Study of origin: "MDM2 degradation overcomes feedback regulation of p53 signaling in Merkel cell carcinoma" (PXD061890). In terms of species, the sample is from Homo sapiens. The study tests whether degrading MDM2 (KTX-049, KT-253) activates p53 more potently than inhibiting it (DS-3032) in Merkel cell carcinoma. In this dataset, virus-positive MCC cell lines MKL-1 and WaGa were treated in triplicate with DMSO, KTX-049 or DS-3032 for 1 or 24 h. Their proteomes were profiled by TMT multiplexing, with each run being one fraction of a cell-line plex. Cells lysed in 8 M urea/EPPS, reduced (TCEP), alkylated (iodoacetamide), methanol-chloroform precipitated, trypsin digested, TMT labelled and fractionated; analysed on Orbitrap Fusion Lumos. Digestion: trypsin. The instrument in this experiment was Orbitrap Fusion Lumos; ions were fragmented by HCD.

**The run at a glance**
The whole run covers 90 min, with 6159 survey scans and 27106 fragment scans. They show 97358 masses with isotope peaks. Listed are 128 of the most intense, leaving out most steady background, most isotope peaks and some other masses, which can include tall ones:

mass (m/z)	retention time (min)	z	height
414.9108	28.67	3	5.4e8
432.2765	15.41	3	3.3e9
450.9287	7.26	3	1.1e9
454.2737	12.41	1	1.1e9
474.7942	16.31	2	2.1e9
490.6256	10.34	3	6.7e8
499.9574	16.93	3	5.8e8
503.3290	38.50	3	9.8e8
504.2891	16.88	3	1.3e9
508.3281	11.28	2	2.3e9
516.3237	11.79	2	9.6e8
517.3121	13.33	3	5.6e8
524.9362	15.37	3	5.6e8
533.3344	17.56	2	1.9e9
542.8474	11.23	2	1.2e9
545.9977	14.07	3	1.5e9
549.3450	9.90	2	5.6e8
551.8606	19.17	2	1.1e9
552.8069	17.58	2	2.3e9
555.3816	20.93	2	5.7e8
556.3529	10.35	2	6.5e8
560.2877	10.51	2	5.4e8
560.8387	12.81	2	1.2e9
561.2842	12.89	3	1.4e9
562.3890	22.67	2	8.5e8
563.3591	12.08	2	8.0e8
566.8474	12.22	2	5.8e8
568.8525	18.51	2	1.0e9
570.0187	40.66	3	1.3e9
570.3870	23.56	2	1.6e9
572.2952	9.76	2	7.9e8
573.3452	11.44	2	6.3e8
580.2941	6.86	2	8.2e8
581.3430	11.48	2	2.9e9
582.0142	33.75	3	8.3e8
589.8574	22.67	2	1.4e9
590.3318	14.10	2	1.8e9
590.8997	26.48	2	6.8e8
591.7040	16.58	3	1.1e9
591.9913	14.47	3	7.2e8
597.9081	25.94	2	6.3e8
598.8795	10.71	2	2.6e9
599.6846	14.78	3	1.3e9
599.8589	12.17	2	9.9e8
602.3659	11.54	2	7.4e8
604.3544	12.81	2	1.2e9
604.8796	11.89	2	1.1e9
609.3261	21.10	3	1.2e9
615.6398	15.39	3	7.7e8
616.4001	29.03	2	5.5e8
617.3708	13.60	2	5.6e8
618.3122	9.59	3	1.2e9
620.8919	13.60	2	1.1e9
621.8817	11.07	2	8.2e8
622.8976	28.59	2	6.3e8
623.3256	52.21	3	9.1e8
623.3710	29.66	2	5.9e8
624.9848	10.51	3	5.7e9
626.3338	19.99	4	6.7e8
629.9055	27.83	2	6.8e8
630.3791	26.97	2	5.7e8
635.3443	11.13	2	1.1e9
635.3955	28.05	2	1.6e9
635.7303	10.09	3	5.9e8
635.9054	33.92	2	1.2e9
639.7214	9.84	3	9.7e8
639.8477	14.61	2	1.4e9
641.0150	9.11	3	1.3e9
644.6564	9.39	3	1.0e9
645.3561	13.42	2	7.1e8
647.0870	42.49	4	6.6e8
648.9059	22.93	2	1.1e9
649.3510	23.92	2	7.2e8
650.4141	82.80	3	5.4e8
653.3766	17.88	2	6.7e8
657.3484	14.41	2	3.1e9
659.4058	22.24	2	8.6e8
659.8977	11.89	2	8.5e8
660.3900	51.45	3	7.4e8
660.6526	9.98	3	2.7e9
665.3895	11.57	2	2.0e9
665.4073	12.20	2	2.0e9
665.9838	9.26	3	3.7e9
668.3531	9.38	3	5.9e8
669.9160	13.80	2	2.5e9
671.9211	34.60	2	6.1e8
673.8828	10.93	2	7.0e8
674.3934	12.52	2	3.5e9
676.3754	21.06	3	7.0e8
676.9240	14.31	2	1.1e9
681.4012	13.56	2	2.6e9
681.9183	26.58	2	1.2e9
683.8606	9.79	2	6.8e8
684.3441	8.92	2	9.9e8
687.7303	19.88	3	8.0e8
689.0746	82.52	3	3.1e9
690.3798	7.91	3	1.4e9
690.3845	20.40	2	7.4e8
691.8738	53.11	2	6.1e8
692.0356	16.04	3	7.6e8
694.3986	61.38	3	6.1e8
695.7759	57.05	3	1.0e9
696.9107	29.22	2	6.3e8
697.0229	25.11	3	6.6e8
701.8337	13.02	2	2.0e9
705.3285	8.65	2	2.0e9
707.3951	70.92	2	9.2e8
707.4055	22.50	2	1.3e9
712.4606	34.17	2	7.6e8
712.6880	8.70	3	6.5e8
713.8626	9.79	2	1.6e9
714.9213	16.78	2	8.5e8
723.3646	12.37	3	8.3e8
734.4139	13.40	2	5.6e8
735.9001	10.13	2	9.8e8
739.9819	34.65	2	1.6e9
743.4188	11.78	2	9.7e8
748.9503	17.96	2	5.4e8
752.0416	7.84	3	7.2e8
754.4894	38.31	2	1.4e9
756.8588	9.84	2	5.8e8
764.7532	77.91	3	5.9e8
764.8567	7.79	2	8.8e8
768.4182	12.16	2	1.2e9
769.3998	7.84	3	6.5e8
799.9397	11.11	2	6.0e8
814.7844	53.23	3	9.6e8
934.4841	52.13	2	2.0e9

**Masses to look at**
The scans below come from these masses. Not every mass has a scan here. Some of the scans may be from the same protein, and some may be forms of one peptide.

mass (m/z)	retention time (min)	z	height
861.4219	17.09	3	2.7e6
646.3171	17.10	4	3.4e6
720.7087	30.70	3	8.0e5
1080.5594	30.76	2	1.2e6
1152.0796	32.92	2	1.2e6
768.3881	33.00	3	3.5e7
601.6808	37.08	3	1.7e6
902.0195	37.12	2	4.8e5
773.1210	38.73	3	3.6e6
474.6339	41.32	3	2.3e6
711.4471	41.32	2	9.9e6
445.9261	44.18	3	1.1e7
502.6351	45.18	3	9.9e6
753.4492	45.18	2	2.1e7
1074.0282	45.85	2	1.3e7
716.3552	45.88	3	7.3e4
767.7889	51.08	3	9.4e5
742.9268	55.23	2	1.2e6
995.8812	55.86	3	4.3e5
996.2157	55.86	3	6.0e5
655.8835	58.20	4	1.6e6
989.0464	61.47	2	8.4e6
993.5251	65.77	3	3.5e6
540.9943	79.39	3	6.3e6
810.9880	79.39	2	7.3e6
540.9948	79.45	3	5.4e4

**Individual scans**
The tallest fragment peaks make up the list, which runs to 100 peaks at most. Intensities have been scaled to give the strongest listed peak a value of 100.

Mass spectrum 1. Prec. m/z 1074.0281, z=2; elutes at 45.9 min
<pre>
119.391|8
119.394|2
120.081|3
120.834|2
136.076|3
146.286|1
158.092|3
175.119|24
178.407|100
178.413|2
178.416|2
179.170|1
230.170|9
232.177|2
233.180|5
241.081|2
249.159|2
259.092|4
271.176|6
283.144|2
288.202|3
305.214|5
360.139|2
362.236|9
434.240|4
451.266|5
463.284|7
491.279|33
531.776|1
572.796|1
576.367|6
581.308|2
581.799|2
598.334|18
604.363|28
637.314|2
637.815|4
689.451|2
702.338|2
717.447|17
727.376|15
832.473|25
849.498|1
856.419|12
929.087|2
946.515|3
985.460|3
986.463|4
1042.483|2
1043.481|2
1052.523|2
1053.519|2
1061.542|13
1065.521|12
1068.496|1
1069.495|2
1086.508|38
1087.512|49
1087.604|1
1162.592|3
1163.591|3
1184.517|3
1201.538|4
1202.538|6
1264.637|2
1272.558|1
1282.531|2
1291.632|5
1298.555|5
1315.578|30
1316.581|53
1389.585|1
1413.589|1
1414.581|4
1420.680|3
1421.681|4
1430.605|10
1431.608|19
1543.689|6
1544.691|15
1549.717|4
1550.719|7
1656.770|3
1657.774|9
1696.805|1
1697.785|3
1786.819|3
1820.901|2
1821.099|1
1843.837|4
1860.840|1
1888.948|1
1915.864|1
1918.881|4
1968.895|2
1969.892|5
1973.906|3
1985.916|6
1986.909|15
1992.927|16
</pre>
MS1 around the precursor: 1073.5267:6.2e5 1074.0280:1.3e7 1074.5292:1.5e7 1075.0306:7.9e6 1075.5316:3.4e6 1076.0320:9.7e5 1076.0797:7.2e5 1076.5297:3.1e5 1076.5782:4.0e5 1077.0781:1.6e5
Peptide call: [TMTpro]-GEIIDNDTEEEFYLR
How sure: secure, 99%
Assigned peaks:
  1087.51 y8 13C
  1086.51 y8
  491.28 b2
  1315.58 y10
  604.36 b3
  832.47 b5
  175.12 y1
  598.33 y4
  717.45 b4
  727.38 y5
  1061.54 b7
  1065.52 prec-NH3 2+
  856.42 y6
  1430.61 y11
  362.24 b1
  463.28 a2
  1550.72 b11 13C
  576.37 a3
  1543.69 y12
  271.18 y2-NH3
  1291.63 b9
  305.21 whole tag
  451.27 y3
  1298.56 y10-NH3
  1421.68 b10 13C
  1201.54 y9
  434.24 y3-NH3
  1549.72 b11
  259.09 EE internal
  986.46 y7 13C
  1163.59 b8 13C
  985.46 y7
  158.09 y1-NH3
  946.52 b6
  288.20 y2
  1420.68 b10
  1162.59 b8
  1656.77 y13
  120.08 immonium F
  136.08 immonium Y
  1184.52 y9-NH3
  581.31 y4-NH3
  689.45 a4
  360.14 TEE internal
  241.08 EE-H2O internal
  1069.50 y8-H2O 13C
  1413.59 y11-NH3
  1068.50 y8-H2O

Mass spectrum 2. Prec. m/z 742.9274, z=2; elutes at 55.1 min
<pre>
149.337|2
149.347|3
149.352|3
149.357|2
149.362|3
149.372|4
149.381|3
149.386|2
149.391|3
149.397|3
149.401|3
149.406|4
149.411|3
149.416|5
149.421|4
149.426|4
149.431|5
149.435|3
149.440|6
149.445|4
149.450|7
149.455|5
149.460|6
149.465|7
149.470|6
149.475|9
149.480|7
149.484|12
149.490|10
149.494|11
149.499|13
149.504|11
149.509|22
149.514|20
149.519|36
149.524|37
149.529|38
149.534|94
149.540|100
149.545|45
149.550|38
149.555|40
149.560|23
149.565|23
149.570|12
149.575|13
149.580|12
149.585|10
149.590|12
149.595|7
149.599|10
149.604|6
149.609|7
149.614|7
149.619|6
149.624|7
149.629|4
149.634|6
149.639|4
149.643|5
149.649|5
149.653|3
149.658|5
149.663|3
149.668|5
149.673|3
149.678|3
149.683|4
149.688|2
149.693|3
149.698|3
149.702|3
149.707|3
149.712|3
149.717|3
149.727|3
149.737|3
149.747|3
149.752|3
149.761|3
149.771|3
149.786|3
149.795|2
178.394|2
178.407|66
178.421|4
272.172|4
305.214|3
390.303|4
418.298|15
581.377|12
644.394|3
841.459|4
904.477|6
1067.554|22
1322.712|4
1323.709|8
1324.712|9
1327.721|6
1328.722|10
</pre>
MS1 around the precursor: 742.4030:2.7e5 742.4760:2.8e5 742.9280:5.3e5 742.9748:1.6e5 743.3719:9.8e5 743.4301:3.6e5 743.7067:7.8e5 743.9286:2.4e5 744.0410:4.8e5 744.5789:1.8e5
Peptide call: [TMTpro]-LPEMEPLVPR
How sure: probable, 85%
Assigned peaks:
  1067.55 y9
  418.30 b1
  581.38 y5
  904.48 b5
  841.46 y7
  272.17 y2
  390.30 a1
  305.21 whole tag
  644.39 b3

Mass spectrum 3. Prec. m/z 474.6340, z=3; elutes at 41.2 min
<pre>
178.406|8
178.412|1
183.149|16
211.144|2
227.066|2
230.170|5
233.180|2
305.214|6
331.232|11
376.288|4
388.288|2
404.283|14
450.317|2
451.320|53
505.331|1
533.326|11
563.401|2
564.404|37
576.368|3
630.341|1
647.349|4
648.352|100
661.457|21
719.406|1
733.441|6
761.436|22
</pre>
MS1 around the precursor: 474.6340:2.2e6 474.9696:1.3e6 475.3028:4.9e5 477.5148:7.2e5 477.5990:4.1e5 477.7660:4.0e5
Peptide call: [TMTpro]-VEDLPLK[TMTpro]
How sure: secure, 98%
Assigned peaks:
  648.35 b3
  451.32 y1
  564.40 y2
  761.44 b4
  661.46 y3
  183.15 LP-CO internal
  404.28 b1
  331.23 y3 2+
  533.33 b2
  305.21 whole tag
  733.44 a4
  376.29 a1
  211.14 LP internal
  630.34 b3-H2O
  505.33 a2

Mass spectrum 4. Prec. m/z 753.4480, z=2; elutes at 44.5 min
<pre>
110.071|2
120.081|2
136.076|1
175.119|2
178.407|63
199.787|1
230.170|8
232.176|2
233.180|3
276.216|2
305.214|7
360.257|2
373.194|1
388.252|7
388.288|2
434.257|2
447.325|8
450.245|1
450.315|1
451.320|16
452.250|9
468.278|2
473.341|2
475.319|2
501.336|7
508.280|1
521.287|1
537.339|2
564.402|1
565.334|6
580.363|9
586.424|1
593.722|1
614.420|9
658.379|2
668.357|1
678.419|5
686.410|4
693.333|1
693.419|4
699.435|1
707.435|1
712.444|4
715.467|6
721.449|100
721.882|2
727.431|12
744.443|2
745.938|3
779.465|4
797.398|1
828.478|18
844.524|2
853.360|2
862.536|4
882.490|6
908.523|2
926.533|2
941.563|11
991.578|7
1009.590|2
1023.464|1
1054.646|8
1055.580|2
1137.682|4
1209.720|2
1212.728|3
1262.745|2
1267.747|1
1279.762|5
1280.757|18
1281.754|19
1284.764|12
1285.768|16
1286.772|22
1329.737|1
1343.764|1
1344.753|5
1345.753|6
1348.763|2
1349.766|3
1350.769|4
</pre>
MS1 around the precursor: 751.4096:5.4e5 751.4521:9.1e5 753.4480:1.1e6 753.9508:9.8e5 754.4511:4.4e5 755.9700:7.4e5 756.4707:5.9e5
Peptide call: [TMTpro]-M[Oxidation]ILTFEK[TMTpro]
How sure: secure, 99%
Assigned peaks:
  721.45 prec-CH4SO 2+
  828.48 y4
  451.32 y1
  727.43 y3
  941.56 y5
  452.25 b1
  614.42 b3-CH4SO
  580.36 y2
  1054.65 y6
  305.21 whole tag
  501.34 b2-CH4SO
  991.58 b6-CH4SO
  715.47 b4-CH4SO
  565.33 b2
  678.42 b3
  779.47 b4
  862.54 b5-CH4SO
  120.08 immonium F
  1055.58 b6
  744.44 prec-H2O 2+
  537.34 a2
  908.52 b5-H2O
  926.53 b5

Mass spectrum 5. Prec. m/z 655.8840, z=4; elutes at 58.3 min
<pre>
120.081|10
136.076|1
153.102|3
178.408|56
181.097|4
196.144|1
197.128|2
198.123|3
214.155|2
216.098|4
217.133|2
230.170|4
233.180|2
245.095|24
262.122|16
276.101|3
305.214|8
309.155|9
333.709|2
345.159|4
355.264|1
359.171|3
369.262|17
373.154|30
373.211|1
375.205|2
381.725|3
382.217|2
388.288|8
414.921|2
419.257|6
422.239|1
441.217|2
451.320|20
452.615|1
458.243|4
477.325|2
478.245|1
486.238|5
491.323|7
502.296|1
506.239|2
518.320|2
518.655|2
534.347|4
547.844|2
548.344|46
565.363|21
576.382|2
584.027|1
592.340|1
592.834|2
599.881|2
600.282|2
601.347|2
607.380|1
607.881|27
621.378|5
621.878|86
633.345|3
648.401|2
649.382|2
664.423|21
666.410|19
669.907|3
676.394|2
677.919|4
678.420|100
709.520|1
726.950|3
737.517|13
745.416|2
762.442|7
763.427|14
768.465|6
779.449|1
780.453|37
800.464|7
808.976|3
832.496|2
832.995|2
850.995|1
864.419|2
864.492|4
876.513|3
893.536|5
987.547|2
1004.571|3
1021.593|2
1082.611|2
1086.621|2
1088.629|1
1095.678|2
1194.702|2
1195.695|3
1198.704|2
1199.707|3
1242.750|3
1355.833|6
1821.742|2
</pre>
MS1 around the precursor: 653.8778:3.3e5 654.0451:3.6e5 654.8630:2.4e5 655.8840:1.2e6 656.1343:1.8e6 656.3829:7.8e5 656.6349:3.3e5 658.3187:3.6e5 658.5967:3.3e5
Peptide call: [TMTpro]-K[TMTpro]PFNFLPM[Oxidation]QINTNK[TMTpro]
How sure: secure, 99%
Assigned peaks:
  678.42 b6 2+
  621.88 b5 2+
  548.34 b4 2+
  780.45 y4
  373.15 PM[Oxidation]Q internal
  245.10 PM[Oxidation] internal
  565.36 y2
  451.32 y1
  666.41 y3
  369.26 b1 2+
  763.43 y10 2+
  737.52 b1
  120.08 immonium F
  305.21 whole tag
  800.46 b8 2+
  762.44 y4-H2O
  491.32 b3 2+
  1355.83 b6
  486.24 LPM[Oxidation]Q internal
  893.54 y5
  216.10 NT internal
  864.49 b9 2+
  633.35 y8 2+
  276.10 M[Oxidation]Q internal
  1242.75 b5
  359.17 PFN internal
  381.73 y4-H2O 2+
  669.91 b6-NH3 2+
  876.51 y5-NH3
  726.95 b7 2+
  1004.57 y6-NH3
  648.40 y3-H2O
  382.22 y4-NH3 2+
  601.35 y8-CH4SO 2+
  1095.68 b4
  600.28 PM[Oxidation]QIN internal
  1021.59 y6
  649.38 y3-NH3
  506.24 PFNF internal
  375.21 NFL internal
  333.71 y3 2+
  709.52 a1
  502.30 y6-H2O 2+

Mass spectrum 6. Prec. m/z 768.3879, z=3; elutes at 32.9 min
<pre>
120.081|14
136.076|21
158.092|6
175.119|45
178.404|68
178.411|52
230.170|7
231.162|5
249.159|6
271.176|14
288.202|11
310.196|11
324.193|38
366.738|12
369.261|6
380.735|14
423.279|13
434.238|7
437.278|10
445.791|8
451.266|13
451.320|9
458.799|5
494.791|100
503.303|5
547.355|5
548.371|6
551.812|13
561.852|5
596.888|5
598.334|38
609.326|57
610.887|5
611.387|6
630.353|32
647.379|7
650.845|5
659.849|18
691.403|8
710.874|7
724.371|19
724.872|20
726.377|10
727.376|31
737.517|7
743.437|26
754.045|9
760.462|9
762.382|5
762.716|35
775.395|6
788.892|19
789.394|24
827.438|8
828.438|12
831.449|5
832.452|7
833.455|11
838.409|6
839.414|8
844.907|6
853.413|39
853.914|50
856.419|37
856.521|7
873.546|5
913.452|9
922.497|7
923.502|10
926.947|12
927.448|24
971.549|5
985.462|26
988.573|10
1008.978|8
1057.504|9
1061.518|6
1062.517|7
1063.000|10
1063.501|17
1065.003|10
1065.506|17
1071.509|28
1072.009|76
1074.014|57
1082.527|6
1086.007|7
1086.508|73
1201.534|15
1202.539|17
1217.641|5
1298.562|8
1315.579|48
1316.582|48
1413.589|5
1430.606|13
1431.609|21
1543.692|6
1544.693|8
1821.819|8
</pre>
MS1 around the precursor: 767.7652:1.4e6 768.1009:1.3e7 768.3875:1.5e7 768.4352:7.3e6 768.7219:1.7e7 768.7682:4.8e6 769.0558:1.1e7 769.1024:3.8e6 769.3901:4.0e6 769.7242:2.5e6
Relative to scan 1, the neutral mass is about 156.10 Da heavier. Shared peaks include that scan's y5, y6, y7, y8, y9, y10, y11 and y12. Moved by the same mass: that scan's b2 to 647.38 (b3 here), b3 to 760.46 (b4 here), b4 to 873.55 (b5 here), b5 to 988.57 (b6 here), b7 to 1217.64 (b8 here).
Peptide call: [TMTpro]-RGEIIDNDTEEEFYLR
How sure: secure, 99%
Assigned peaks:
  494.79 b6 2+
  1086.51 y8
  609.33 b8 2+
  853.91 b12 2+ 13C
  1316.58 y10 13C
  1315.58 y10
  175.12 y1
  853.41 b12 2+
  324.19 b3 2+
  598.33 y4
  856.42 y6
  762.72 prec-NH3 3+
  630.35 b3-NH3
  727.38 y5
  985.46 y7
  743.44 b4-NH3
  789.39 b11 2+ 13C
  927.45 b13 2+ 13C
  1431.61 y11 13C
  136.08 immonium Y
  724.87 b10 2+ 13C
  788.89 b11 2+
  724.37 b10 2+
  659.85 b9 2+
  1202.54 y9 13C
  1201.53 y9
  271.18 y2-NH3
  380.74 b4 2+
  120.08 immonium F
  551.81 b7 2+
  451.27 y3
  1430.61 y11
  926.95 b13 2+
  288.20 y2
  437.28 b5 2+
  988.57 b6
  760.46 b4
  1298.56 y10-NH3
  1544.69 y12 13C
  856.52 b5-NH3
  434.24 y3-NH3
  647.38 b3
  838.41 y6-H2O
  1543.69 y12
  158.09 y1-NH3
  844.91 b12-NH3 2+
  1413.59 y11-NH3
  1217.64 b8
  762.38 prec-H2O 3+
  650.85 b9-H2O 2+
  971.55 b6-NH3
  873.55 b5
  231.16 b1 2+

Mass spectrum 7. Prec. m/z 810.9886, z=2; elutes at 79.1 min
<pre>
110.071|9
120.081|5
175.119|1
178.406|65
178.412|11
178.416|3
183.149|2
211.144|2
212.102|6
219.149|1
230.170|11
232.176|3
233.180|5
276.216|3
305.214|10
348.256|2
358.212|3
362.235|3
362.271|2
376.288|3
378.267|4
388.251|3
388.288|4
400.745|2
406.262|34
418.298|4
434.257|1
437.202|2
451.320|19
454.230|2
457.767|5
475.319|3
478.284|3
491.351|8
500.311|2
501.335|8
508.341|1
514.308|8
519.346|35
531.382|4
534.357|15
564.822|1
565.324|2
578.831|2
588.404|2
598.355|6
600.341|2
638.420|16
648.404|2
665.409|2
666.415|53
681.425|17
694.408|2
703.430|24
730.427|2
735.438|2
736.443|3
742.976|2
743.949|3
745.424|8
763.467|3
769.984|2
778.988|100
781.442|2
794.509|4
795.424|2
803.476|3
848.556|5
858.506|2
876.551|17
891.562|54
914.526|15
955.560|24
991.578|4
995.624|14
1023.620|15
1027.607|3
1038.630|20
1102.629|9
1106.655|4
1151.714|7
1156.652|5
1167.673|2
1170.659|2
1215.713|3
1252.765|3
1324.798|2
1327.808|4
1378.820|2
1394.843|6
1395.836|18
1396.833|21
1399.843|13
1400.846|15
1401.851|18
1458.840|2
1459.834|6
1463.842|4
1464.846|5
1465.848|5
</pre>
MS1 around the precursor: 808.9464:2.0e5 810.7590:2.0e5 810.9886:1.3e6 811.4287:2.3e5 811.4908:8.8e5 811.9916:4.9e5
Peptide call: [TMTpro]-TIFPLFM[Oxidation]K[TMTpro]
How sure: secure, 99%
Assigned peaks:
  778.99 prec-CH4SO 2+
  891.56 y5-CH4SO
  666.42 b3
  519.35 b2
  406.26 b1
  955.56 y5
  1038.63 y6-CH4SO
  451.32 y1
  876.55 b5
  681.43 y3-CH4SO
  638.42 a3
  534.36 y2-CH4SO
  1023.62 b6
  995.62 a6
  305.21 whole tag
  1102.63 y6
  745.42 y3
  491.35 a2
  501.34 b2-H2O
  1151.71 y7-CH4SO
  598.36 y2
  120.08 immonium F
  848.56 a5
  1106.66 b7-CH4SO
  794.51 y4-CH4SO
  378.27 a1
  1215.71 y7
  478.28 y5 2+
  358.21 IFP internal
  763.47 b4
  858.51 y4
  1170.66 b7
  648.40 b3-H2O

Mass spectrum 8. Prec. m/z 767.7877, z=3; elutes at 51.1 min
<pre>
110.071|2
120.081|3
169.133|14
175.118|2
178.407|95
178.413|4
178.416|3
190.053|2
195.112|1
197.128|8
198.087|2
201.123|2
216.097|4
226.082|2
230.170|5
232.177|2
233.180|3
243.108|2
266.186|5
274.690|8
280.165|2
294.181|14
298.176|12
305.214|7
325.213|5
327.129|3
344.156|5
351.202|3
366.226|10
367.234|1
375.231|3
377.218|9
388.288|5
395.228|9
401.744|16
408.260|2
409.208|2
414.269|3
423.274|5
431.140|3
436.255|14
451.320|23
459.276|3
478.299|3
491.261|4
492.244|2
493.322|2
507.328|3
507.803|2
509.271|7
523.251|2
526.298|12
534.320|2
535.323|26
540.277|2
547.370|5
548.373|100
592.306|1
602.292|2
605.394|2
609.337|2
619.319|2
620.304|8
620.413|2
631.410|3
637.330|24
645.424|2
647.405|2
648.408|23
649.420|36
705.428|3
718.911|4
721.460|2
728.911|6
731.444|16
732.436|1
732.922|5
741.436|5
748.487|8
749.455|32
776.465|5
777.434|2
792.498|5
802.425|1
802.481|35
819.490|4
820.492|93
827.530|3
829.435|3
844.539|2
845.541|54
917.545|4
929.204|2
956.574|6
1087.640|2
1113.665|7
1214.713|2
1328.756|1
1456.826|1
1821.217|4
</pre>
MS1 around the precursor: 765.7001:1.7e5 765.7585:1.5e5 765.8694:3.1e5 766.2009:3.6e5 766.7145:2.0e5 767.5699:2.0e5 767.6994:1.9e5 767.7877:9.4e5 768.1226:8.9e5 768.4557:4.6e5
Peptide call: [TMTpro]-MVITAPPVTNQPVTPK[TMTpro]
How sure: secure, 99%
Assigned peaks:
  548.37 y2
  820.49 b5
  845.54 y5
  649.42 y3
  802.48 b5-H2O
  749.46 b4
  535.32 b2
  637.33 PPVTNQ internal
  648.41 b3
  451.32 y1
  731.44 b4-H2O
  169.13 PV-CO internal
  294.18 PPV internal
  436.26 b1
  298.18 PVT internal
  395.23 PPVT internal
  748.49 y4
  197.13 PV internal
  274.69 y2 2+
  305.21 whole tag
  1113.67 b8
  509.27 PPVTN internal
  956.57 y6-NH3
  423.27 y5 2+
  792.50 a5
  741.44 y11 2+
  732.92 y11-NH3 2+
  325.21 y3 2+
  344.16 TNQ internal
  216.10 TN internal
  917.55 b6
  414.27 y5-H2O 2+
  631.41 y3-H2O
  507.33 a2
  478.30 y6-H2O 2+
  827.53 y5-H2O
  280.17 PVT-H2O internal
  540.28 PVTNQ internal
  620.41 a3
  198.09 TN-H2O internal
  243.11 NQ internal
  1214.71 b9
  408.26 a1
  201.12 VT internal
  1087.64 y7
  721.46 a4
  732.44 y11-H2O 2+
  1328.76 b10
  1456.83 b11
  195.11 PP internal

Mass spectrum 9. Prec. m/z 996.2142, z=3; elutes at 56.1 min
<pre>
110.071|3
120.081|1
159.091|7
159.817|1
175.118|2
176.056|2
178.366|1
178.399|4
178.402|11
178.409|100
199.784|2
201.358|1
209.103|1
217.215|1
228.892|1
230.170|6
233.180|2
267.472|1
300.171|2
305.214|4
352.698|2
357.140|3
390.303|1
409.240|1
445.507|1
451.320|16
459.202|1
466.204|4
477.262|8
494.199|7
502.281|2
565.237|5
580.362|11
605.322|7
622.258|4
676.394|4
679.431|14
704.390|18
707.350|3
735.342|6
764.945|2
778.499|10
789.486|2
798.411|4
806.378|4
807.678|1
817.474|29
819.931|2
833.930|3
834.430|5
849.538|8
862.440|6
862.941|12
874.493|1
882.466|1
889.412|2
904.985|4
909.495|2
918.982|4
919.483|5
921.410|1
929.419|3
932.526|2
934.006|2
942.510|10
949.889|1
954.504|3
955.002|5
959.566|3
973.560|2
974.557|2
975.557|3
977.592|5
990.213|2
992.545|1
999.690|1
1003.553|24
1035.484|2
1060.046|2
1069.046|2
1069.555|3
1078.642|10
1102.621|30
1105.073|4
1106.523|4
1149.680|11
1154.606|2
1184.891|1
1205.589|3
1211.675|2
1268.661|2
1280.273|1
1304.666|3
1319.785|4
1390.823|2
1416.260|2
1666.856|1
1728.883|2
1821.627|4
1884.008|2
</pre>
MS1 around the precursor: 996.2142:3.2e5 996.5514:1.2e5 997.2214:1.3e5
Peptide call: [TMTpro]-GDQVLWVPGSDHAGIATQAVVEK[TMTpro] at M+1
How sure: secure, 99%
Assigned peaks:
  1102.62 b7
  817.47 b5
  1003.55 b6
  704.39 b4
  451.32 y1
  679.43 y3
  862.94 b14 2+ 13C
  1149.68 y8
  580.36 y2
  778.50 y4
  1078.64 y7
  942.51 y16 2+
  849.54 y5
  477.26 b2
  159.09 immonium W
  494.20 PGSDH internal
  605.32 b3
  862.44 b14 2+
  919.48 b15 2+ 13C
  955.00 b16 2+ 13C
  977.59 y6
  565.24 PGSDHA internal
  834.43 b13 2+ 13C
  676.39 a4
  1319.79 y10
  305.21 whole tag
  918.98 b15 2+
  798.41 b12 2+
  1069.56 b18 2+ 13C
  833.93 b13 2+
  357.14 PGSD internal
  975.56 a6
  110.07 immonium H
  954.50 b16 2+
  1884.01 y16
  1060.05 b18-H2O 2+
  934.01 y16-NH3 2+
  1069.05 b18 2+
  1390.82 y11
  990.21 prec-NH3 3+
  300.17 LW internal
  1666.86 b13
  209.10 HA internal

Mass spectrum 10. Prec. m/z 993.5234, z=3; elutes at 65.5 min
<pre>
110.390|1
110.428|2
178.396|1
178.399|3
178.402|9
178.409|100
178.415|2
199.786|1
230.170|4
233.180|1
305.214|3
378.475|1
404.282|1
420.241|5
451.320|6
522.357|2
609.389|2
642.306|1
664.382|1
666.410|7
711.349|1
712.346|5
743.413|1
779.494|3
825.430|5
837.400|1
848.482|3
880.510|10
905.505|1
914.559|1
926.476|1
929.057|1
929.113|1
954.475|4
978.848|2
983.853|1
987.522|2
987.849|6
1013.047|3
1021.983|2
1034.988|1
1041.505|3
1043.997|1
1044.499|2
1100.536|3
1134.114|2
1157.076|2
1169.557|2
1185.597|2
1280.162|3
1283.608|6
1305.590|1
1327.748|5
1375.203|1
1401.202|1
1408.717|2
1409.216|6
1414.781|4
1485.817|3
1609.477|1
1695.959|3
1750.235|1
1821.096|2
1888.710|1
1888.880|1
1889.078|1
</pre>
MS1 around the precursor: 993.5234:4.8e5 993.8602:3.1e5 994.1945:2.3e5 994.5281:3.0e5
Peptide call: no reliable match

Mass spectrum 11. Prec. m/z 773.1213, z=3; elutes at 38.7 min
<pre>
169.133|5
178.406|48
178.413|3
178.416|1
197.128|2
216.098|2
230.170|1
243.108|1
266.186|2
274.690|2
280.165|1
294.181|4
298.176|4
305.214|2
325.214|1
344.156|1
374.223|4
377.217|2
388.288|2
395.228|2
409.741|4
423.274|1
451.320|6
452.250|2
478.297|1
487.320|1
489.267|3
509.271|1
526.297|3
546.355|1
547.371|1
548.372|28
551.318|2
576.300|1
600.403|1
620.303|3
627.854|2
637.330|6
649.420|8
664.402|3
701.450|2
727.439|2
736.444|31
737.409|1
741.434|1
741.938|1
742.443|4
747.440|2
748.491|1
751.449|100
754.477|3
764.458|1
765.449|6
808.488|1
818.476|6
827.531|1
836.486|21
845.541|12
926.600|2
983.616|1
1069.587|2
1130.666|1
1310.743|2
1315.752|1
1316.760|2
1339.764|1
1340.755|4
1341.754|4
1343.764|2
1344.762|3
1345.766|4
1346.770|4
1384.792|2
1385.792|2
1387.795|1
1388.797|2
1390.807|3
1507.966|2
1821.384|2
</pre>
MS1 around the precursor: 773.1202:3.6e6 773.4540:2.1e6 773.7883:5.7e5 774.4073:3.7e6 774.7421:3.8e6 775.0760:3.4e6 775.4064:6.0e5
Compared with scan 8, the neutral mass is about 16.00 Da heavier. Shared peaks include that scan's y2, y2 2+, y3, y3 2+, y4, y5, y5 2+ and y11 2+. Moved by the same mass: that scan's b1 to 452.25, b2 to 551.32, b3 to 664.40, b4 to 765.45, b5 to 836.49.
Peptide call: [TMTpro]-M[Oxidation]VITAPPVTNQPVTPK[TMTpro]
How sure: secure, 99%
Assigned peaks:
  548.37 y2
  836.49 b5
  845.54 y5
  649.42 y3
  765.45 b4
  818.48 b5-H2O
  451.32 y1
  637.33 PPVTNQ internal
  1346.77 b10 13C2
  294.18 PPV internal
  1345.77 b10 13C
  298.18 PVT internal
  664.40 b3
  1344.76 b10
  1316.76 a10
  551.32 b2
  701.45 b4-CH4SO
  395.23 PPVT internal
  305.21 whole tag
  747.44 b4-H2O
  452.25 b1
  274.69 y2 2+
  600.40 b3-CH4SO
  741.94 y11 2+ 13C
  280.17 PVT-H2O internal
  423.27 y5 2+
  487.32 b2-CH4SO
  509.27 PPVTN internal
  827.53 y5-H2O
  344.16 TNQ internal
  808.49 a5
  325.21 y3 2+
  478.30 y6-H2O 2+
  741.43 y11 2+
  748.49 y4

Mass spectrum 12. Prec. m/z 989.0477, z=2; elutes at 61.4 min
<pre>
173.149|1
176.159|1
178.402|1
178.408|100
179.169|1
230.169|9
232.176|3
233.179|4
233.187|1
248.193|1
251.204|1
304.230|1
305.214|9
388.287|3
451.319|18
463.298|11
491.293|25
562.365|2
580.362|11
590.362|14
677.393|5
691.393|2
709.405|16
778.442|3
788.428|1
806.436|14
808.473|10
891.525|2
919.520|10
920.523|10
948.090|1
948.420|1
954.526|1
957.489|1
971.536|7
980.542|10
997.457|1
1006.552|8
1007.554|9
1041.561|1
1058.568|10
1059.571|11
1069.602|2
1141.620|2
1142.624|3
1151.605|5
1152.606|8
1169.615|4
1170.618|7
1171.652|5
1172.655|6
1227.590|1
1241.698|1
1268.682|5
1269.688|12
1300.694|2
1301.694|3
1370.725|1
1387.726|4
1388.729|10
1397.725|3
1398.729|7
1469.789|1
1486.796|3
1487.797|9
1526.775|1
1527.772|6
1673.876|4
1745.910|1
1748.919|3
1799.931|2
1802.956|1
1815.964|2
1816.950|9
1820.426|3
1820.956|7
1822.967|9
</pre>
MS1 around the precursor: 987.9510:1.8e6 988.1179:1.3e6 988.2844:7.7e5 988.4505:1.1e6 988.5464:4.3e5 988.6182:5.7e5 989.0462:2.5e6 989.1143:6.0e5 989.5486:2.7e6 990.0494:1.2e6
Peptide call: [TMTpro]-WVSELSYVEEK[TMTpro]
How sure: secure, 99%
Assigned peaks:
  491.29 b1
  451.32 y1
  709.41 y3
  590.36 b2
  806.44 b4
  1059.57 y6 13C
  580.36 y2
  463.30 a1
  920.52 b5 13C
  1058.57 y6
  919.52 b5
  808.47 y4
  305.21 whole tag
  1007.55 b6 13C
  1006.55 b6
  971.54 y5
  1172.66 y7 13C
  1151.61 b7-H2O
  677.39 b3
  1268.68 b8
  1171.65 y7
  1387.73 y9
  1169.62 b7
  1397.73 b9
  778.44 a4
  1486.80 y10
  891.53 a5
  562.37 a2
  1141.62 a7
  1300.69 y8
  691.39 y3-H2O
  788.43 b4-H2O
  1526.78 b10

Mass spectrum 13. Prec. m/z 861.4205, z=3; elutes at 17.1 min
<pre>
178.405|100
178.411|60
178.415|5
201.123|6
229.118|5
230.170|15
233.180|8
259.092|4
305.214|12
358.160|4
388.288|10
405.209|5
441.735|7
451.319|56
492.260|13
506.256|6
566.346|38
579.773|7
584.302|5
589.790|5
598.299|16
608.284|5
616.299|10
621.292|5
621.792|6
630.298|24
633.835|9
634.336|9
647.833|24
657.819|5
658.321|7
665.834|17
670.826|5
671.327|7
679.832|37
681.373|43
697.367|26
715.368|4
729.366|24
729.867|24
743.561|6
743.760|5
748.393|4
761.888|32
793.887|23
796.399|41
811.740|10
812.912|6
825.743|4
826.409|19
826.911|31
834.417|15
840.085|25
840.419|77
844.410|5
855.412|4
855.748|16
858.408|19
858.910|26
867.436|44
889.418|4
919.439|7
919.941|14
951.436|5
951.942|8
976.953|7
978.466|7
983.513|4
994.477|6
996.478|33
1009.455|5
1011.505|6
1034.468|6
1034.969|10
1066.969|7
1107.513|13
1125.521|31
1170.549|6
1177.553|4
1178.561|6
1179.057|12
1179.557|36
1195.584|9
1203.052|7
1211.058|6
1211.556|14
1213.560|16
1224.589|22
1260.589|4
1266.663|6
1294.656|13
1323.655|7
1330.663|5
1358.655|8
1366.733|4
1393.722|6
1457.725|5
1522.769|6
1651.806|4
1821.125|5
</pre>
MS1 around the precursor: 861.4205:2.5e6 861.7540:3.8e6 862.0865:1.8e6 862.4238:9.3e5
Peptide call: [TMTpro]-YREEEM[Oxidation]TVVEEADDDK[TMTpro]
How sure: secure, 99%
Assigned peaks:
  451.32 y1
  867.44 y5
  681.37 y3
  796.40 y4
  566.35 y2
  679.83 b8 2+
  996.48 y6
  1125.52 y7
  858.91 b11 2+ 13C
  840.09 prec-CH4SO 3+
  729.87 b9 2+ 13C
  729.37 b9 2+
  630.30 b7 2+
  793.89 b10 2+
  1224.59 y8
  858.41 b11 2+
  855.75 prec-NH3 3+
  1107.51 y7-H2O
  1294.66 b8-CH4SO
  305.21 whole tag
  1195.58 b7-CH4SO
  1358.66 b8
  951.94 b13 2+ 13C
  671.33 b8-H2O 2+ 13C
  1323.66 y9
  441.74 b4 2+
  978.47 y6-H2O
  579.77 b6 2+
  1011.51 b5
  1522.77 b10-CH4SO
  621.79 b7-H2O 2+ 13C
  1393.72 b9-CH4SO
  506.26 b5 2+
  994.48 b5-NH3
  621.29 b7-H2O 2+
  1330.66 a8
  1457.73 b9
  670.83 b8-H2O 2+
  951.44 b13 2+
  855.41 prec-H2O 3+
  1651.81 b11-CH4SO
  358.16 VEE internal
  983.51 a5

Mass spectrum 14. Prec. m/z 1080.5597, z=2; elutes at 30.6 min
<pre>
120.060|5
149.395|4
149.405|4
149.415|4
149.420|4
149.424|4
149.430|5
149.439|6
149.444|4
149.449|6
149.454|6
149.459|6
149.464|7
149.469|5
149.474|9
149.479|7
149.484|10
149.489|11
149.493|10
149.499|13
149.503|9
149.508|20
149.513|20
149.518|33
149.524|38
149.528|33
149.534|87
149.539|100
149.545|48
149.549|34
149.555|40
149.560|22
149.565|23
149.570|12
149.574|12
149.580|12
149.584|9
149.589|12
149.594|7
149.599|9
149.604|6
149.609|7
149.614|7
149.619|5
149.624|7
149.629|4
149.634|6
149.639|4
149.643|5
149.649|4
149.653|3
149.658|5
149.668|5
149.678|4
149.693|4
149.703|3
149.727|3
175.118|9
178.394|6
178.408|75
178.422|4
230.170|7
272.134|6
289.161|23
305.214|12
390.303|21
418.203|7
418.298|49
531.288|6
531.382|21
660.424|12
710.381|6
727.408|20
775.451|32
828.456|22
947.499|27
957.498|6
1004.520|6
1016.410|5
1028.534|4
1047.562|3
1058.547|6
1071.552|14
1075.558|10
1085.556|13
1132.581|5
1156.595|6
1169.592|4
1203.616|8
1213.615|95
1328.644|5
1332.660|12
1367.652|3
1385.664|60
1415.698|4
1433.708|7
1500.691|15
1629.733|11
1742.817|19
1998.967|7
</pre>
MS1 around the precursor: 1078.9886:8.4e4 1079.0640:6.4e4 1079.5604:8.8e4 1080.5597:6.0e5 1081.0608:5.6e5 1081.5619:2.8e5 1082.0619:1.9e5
Peptide call: [TMTpro]-IIEDGDGAGAETPVIENR
How sure: secure, 99%
Assigned peaks:
  1213.62 y12
  1385.66 y14
  418.30 b1
  775.45 b4
  947.50 b6
  289.16 y2
  828.46 y7
  390.30 a1
  531.38 b2
  727.41 y6
  1742.82 y17
  1500.69 y15
  1071.55 prec-H2O 2+
  1085.56 y10
  660.42 b3
  1332.66 b11
  305.21 whole tag
  1629.73 y16
  1075.56 b8
  175.12 y1
  1203.62 b10
  418.20 y3
  1433.71 b12
  1004.52 b7
  957.50 y8
  710.38 y6-NH3
  531.29 y4
  1156.60 y11
  272.13 y2-NH3
  1328.64 y13
  1132.58 b9
  1028.53 y9
  1415.70 b12-H2O
  1047.56 a8
  1367.65 y14-H2O

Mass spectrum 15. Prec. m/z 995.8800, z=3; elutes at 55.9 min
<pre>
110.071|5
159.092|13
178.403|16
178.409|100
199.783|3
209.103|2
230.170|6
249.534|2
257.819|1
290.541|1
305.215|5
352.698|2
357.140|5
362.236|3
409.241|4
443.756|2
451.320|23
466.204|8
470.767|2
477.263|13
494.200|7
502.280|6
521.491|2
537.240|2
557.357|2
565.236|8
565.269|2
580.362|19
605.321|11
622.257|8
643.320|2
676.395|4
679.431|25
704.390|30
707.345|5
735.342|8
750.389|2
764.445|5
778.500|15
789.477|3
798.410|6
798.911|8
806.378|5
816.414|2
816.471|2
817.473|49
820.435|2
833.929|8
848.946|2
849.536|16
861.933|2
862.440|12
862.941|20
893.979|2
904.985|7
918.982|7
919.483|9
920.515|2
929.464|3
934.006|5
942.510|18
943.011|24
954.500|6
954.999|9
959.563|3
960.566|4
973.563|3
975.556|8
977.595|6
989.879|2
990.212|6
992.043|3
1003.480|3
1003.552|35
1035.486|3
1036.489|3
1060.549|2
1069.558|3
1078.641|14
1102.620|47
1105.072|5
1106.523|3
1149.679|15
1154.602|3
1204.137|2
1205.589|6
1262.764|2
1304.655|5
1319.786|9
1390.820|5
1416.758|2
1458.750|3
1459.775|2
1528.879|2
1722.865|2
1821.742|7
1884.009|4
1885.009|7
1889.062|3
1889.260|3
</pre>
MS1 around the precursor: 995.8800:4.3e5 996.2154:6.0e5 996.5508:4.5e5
Peptide call: [TMTpro]-GDQVLWVPGSDHAGIATQAVVEK[TMTpro]
How sure: secure, 99%
Assigned peaks:
  817.47 b5
  1102.62 b7
  1003.55 b6
  704.39 b4
  679.43 y3
  943.01 y16 2+ 13C
  451.32 y1
  862.94 b14 2+ 13C
  580.36 y2
  942.51 y16 2+
  849.54 y5
  1149.68 y8
  778.50 y4
  1078.64 y7
  159.09 immonium W
  477.26 b2
  862.44 b14 2+
  605.32 b3
  1319.79 y10
  955.00 b16 2+ 13C
  919.48 b15 2+ 13C
  975.56 a6
  565.24 PGSDHA internal
  798.91 b12 2+ 13C
  833.93 b13 2+
  494.20 PGSDH internal
  918.98 b15 2+
  1885.01 y16 13C
  798.41 b12 2+
  954.50 b16 2+
  977.60 y6
  990.21 prec-NH3 3+
  1390.82 y11
  934.01 y16-NH3 2+
  110.07 immonium H
  357.14 PGSD internal
  305.22 whole tag
  764.45 y12 2+
  960.57 y6-NH3
  676.40 a4
  1884.01 y16
  789.48 a5
  362.24 b1
  992.04 y17 2+
  1458.75 b11
  1262.76 y9
  989.88 prec-H2O 3+
  209.10 HA internal
  893.98 y15 2+
  1060.55 b18-NH3 2+

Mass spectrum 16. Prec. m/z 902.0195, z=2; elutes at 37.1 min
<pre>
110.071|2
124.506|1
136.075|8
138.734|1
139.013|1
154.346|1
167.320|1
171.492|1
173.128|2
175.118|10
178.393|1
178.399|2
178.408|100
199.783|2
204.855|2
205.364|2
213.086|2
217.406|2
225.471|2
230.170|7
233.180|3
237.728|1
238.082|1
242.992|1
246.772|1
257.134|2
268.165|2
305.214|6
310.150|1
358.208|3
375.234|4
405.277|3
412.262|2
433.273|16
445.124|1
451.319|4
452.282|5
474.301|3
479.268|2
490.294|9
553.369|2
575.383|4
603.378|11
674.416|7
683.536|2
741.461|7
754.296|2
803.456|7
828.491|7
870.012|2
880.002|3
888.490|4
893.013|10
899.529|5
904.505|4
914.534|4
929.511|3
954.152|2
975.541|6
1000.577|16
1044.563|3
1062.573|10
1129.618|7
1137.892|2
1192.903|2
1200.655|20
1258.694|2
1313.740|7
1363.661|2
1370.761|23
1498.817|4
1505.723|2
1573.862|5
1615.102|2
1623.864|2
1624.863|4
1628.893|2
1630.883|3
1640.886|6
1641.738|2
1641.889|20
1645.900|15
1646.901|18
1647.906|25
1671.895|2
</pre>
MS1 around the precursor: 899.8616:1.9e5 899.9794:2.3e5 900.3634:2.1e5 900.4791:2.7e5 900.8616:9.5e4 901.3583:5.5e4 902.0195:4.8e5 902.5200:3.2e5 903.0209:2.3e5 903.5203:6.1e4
Peptide call: [TMTpro]-QGLAETASPVAVSLR
How sure: secure, 99%
Assigned peaks:
  1370.76 y14
  1200.66 y12
  1000.58 y10
  433.27 b1
  603.38 b3
  175.12 y1
  893.01 prec-H2O 2+
  1062.57 b8
  490.29 b2
  741.46 y7
  1313.74 y13
  803.46 b5
  828.49 y8
  1129.62 y11
  674.42 b4
  975.54 b7
  305.21 whole tag
  899.53 y9
  904.51 b6
  375.23 y3
  575.38 a3
  1498.82 b13-NH3
  405.28 a1
  474.30 y4
  358.21 y3-NH3
  1044.56 b8-H2O
  1258.69 b10
  268.17 PVA internal

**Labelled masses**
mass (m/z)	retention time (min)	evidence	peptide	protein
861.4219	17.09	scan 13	[TMTpro]-YREEEM[Oxidation]TVVEEADDDK[TMTpro]	CTNNBL1
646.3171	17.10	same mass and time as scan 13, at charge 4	[TMTpro]-YREEEM[Oxidation]TVVEEADDDK[TMTpro]	CTNNBL1
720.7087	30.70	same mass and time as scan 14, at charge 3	[TMTpro]-IIEDGDGAGAETPVIENR	a variant or close relative of PCM1
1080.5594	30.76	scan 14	[TMTpro]-IIEDGDGAGAETPVIENR	a variant or close relative of PCM1
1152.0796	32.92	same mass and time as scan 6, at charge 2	[TMTpro]-RGEIIDNDTEEEFYLR	CTNNBL1
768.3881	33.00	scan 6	[TMTpro]-RGEIIDNDTEEEFYLR	CTNNBL1
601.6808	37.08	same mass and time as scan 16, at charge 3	[TMTpro]-QGLAETASPVAVSLR	PCM1
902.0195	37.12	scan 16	[TMTpro]-QGLAETASPVAVSLR	PCM1
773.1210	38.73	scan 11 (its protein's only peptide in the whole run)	[TMTpro]-M[Oxidation]VITAPPVTNQPVTPK[TMTpro]	TAF8 (rests on one peptide)
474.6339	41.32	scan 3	[TMTpro]-VEDLPLK[TMTpro]	PCM1
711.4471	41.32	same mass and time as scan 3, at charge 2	[TMTpro]-VEDLPLK[TMTpro]	PCM1
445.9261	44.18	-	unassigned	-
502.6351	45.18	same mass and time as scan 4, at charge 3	[TMTpro]-M[Oxidation]ILTFEK[TMTpro]	CTNNBL1
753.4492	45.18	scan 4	[TMTpro]-M[Oxidation]ILTFEK[TMTpro]	CTNNBL1
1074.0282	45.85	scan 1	[TMTpro]-GEIIDNDTEEEFYLR	CTNNBL1
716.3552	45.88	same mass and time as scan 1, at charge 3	[TMTpro]-GEIIDNDTEEEFYLR	CTNNBL1
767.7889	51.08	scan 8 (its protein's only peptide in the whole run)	[TMTpro]-MVITAPPVTNQPVTPK[TMTpro]	TAF8 (rests on one peptide)
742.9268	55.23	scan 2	[TMTpro]-LPEMEPLVPR	PCM1
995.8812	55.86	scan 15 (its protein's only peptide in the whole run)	[TMTpro]-GDQVLWVPGSDHAGIATQAVVEK[TMTpro]	VARS2 (rests on one peptide)
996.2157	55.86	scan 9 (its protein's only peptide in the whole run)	[TMTpro]-GDQVLWVPGSDHAGIATQAVVEK[TMTpro] at M+1	VARS2 (rests on one peptide)
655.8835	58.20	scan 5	[TMTpro]-K[TMTpro]PFNFLPM[Oxidation]QINTNK[TMTpro]	PCM1
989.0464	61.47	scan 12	[TMTpro]-WVSELSYVEEK[TMTpro]	PCM1
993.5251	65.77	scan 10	unassigned	-
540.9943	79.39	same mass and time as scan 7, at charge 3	[TMTpro]-TIFPLFM[Oxidation]K[TMTpro]	CTNNBL1
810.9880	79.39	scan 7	[TMTpro]-TIFPLFM[Oxidation]K[TMTpro]	CTNNBL1
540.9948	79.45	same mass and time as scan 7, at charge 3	[TMTpro]-TIFPLFM[Oxidation]K[TMTpro]	CTNNBL1

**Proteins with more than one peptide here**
- Scans 1, 4, 6, 7 and 13: 5 peptides of Beta-catenin-like protein 1 (CTNNBL1, Q8WYA6). These scans cover residues 41-56, 85-91, 381-388 and 469-484 of its 563 residues.
- Scans 2, 3, 5, 12, 14 and 16: 6 peptides of Pericentriolar material 1 protein (PCM1, Q15154) or of its close relatives.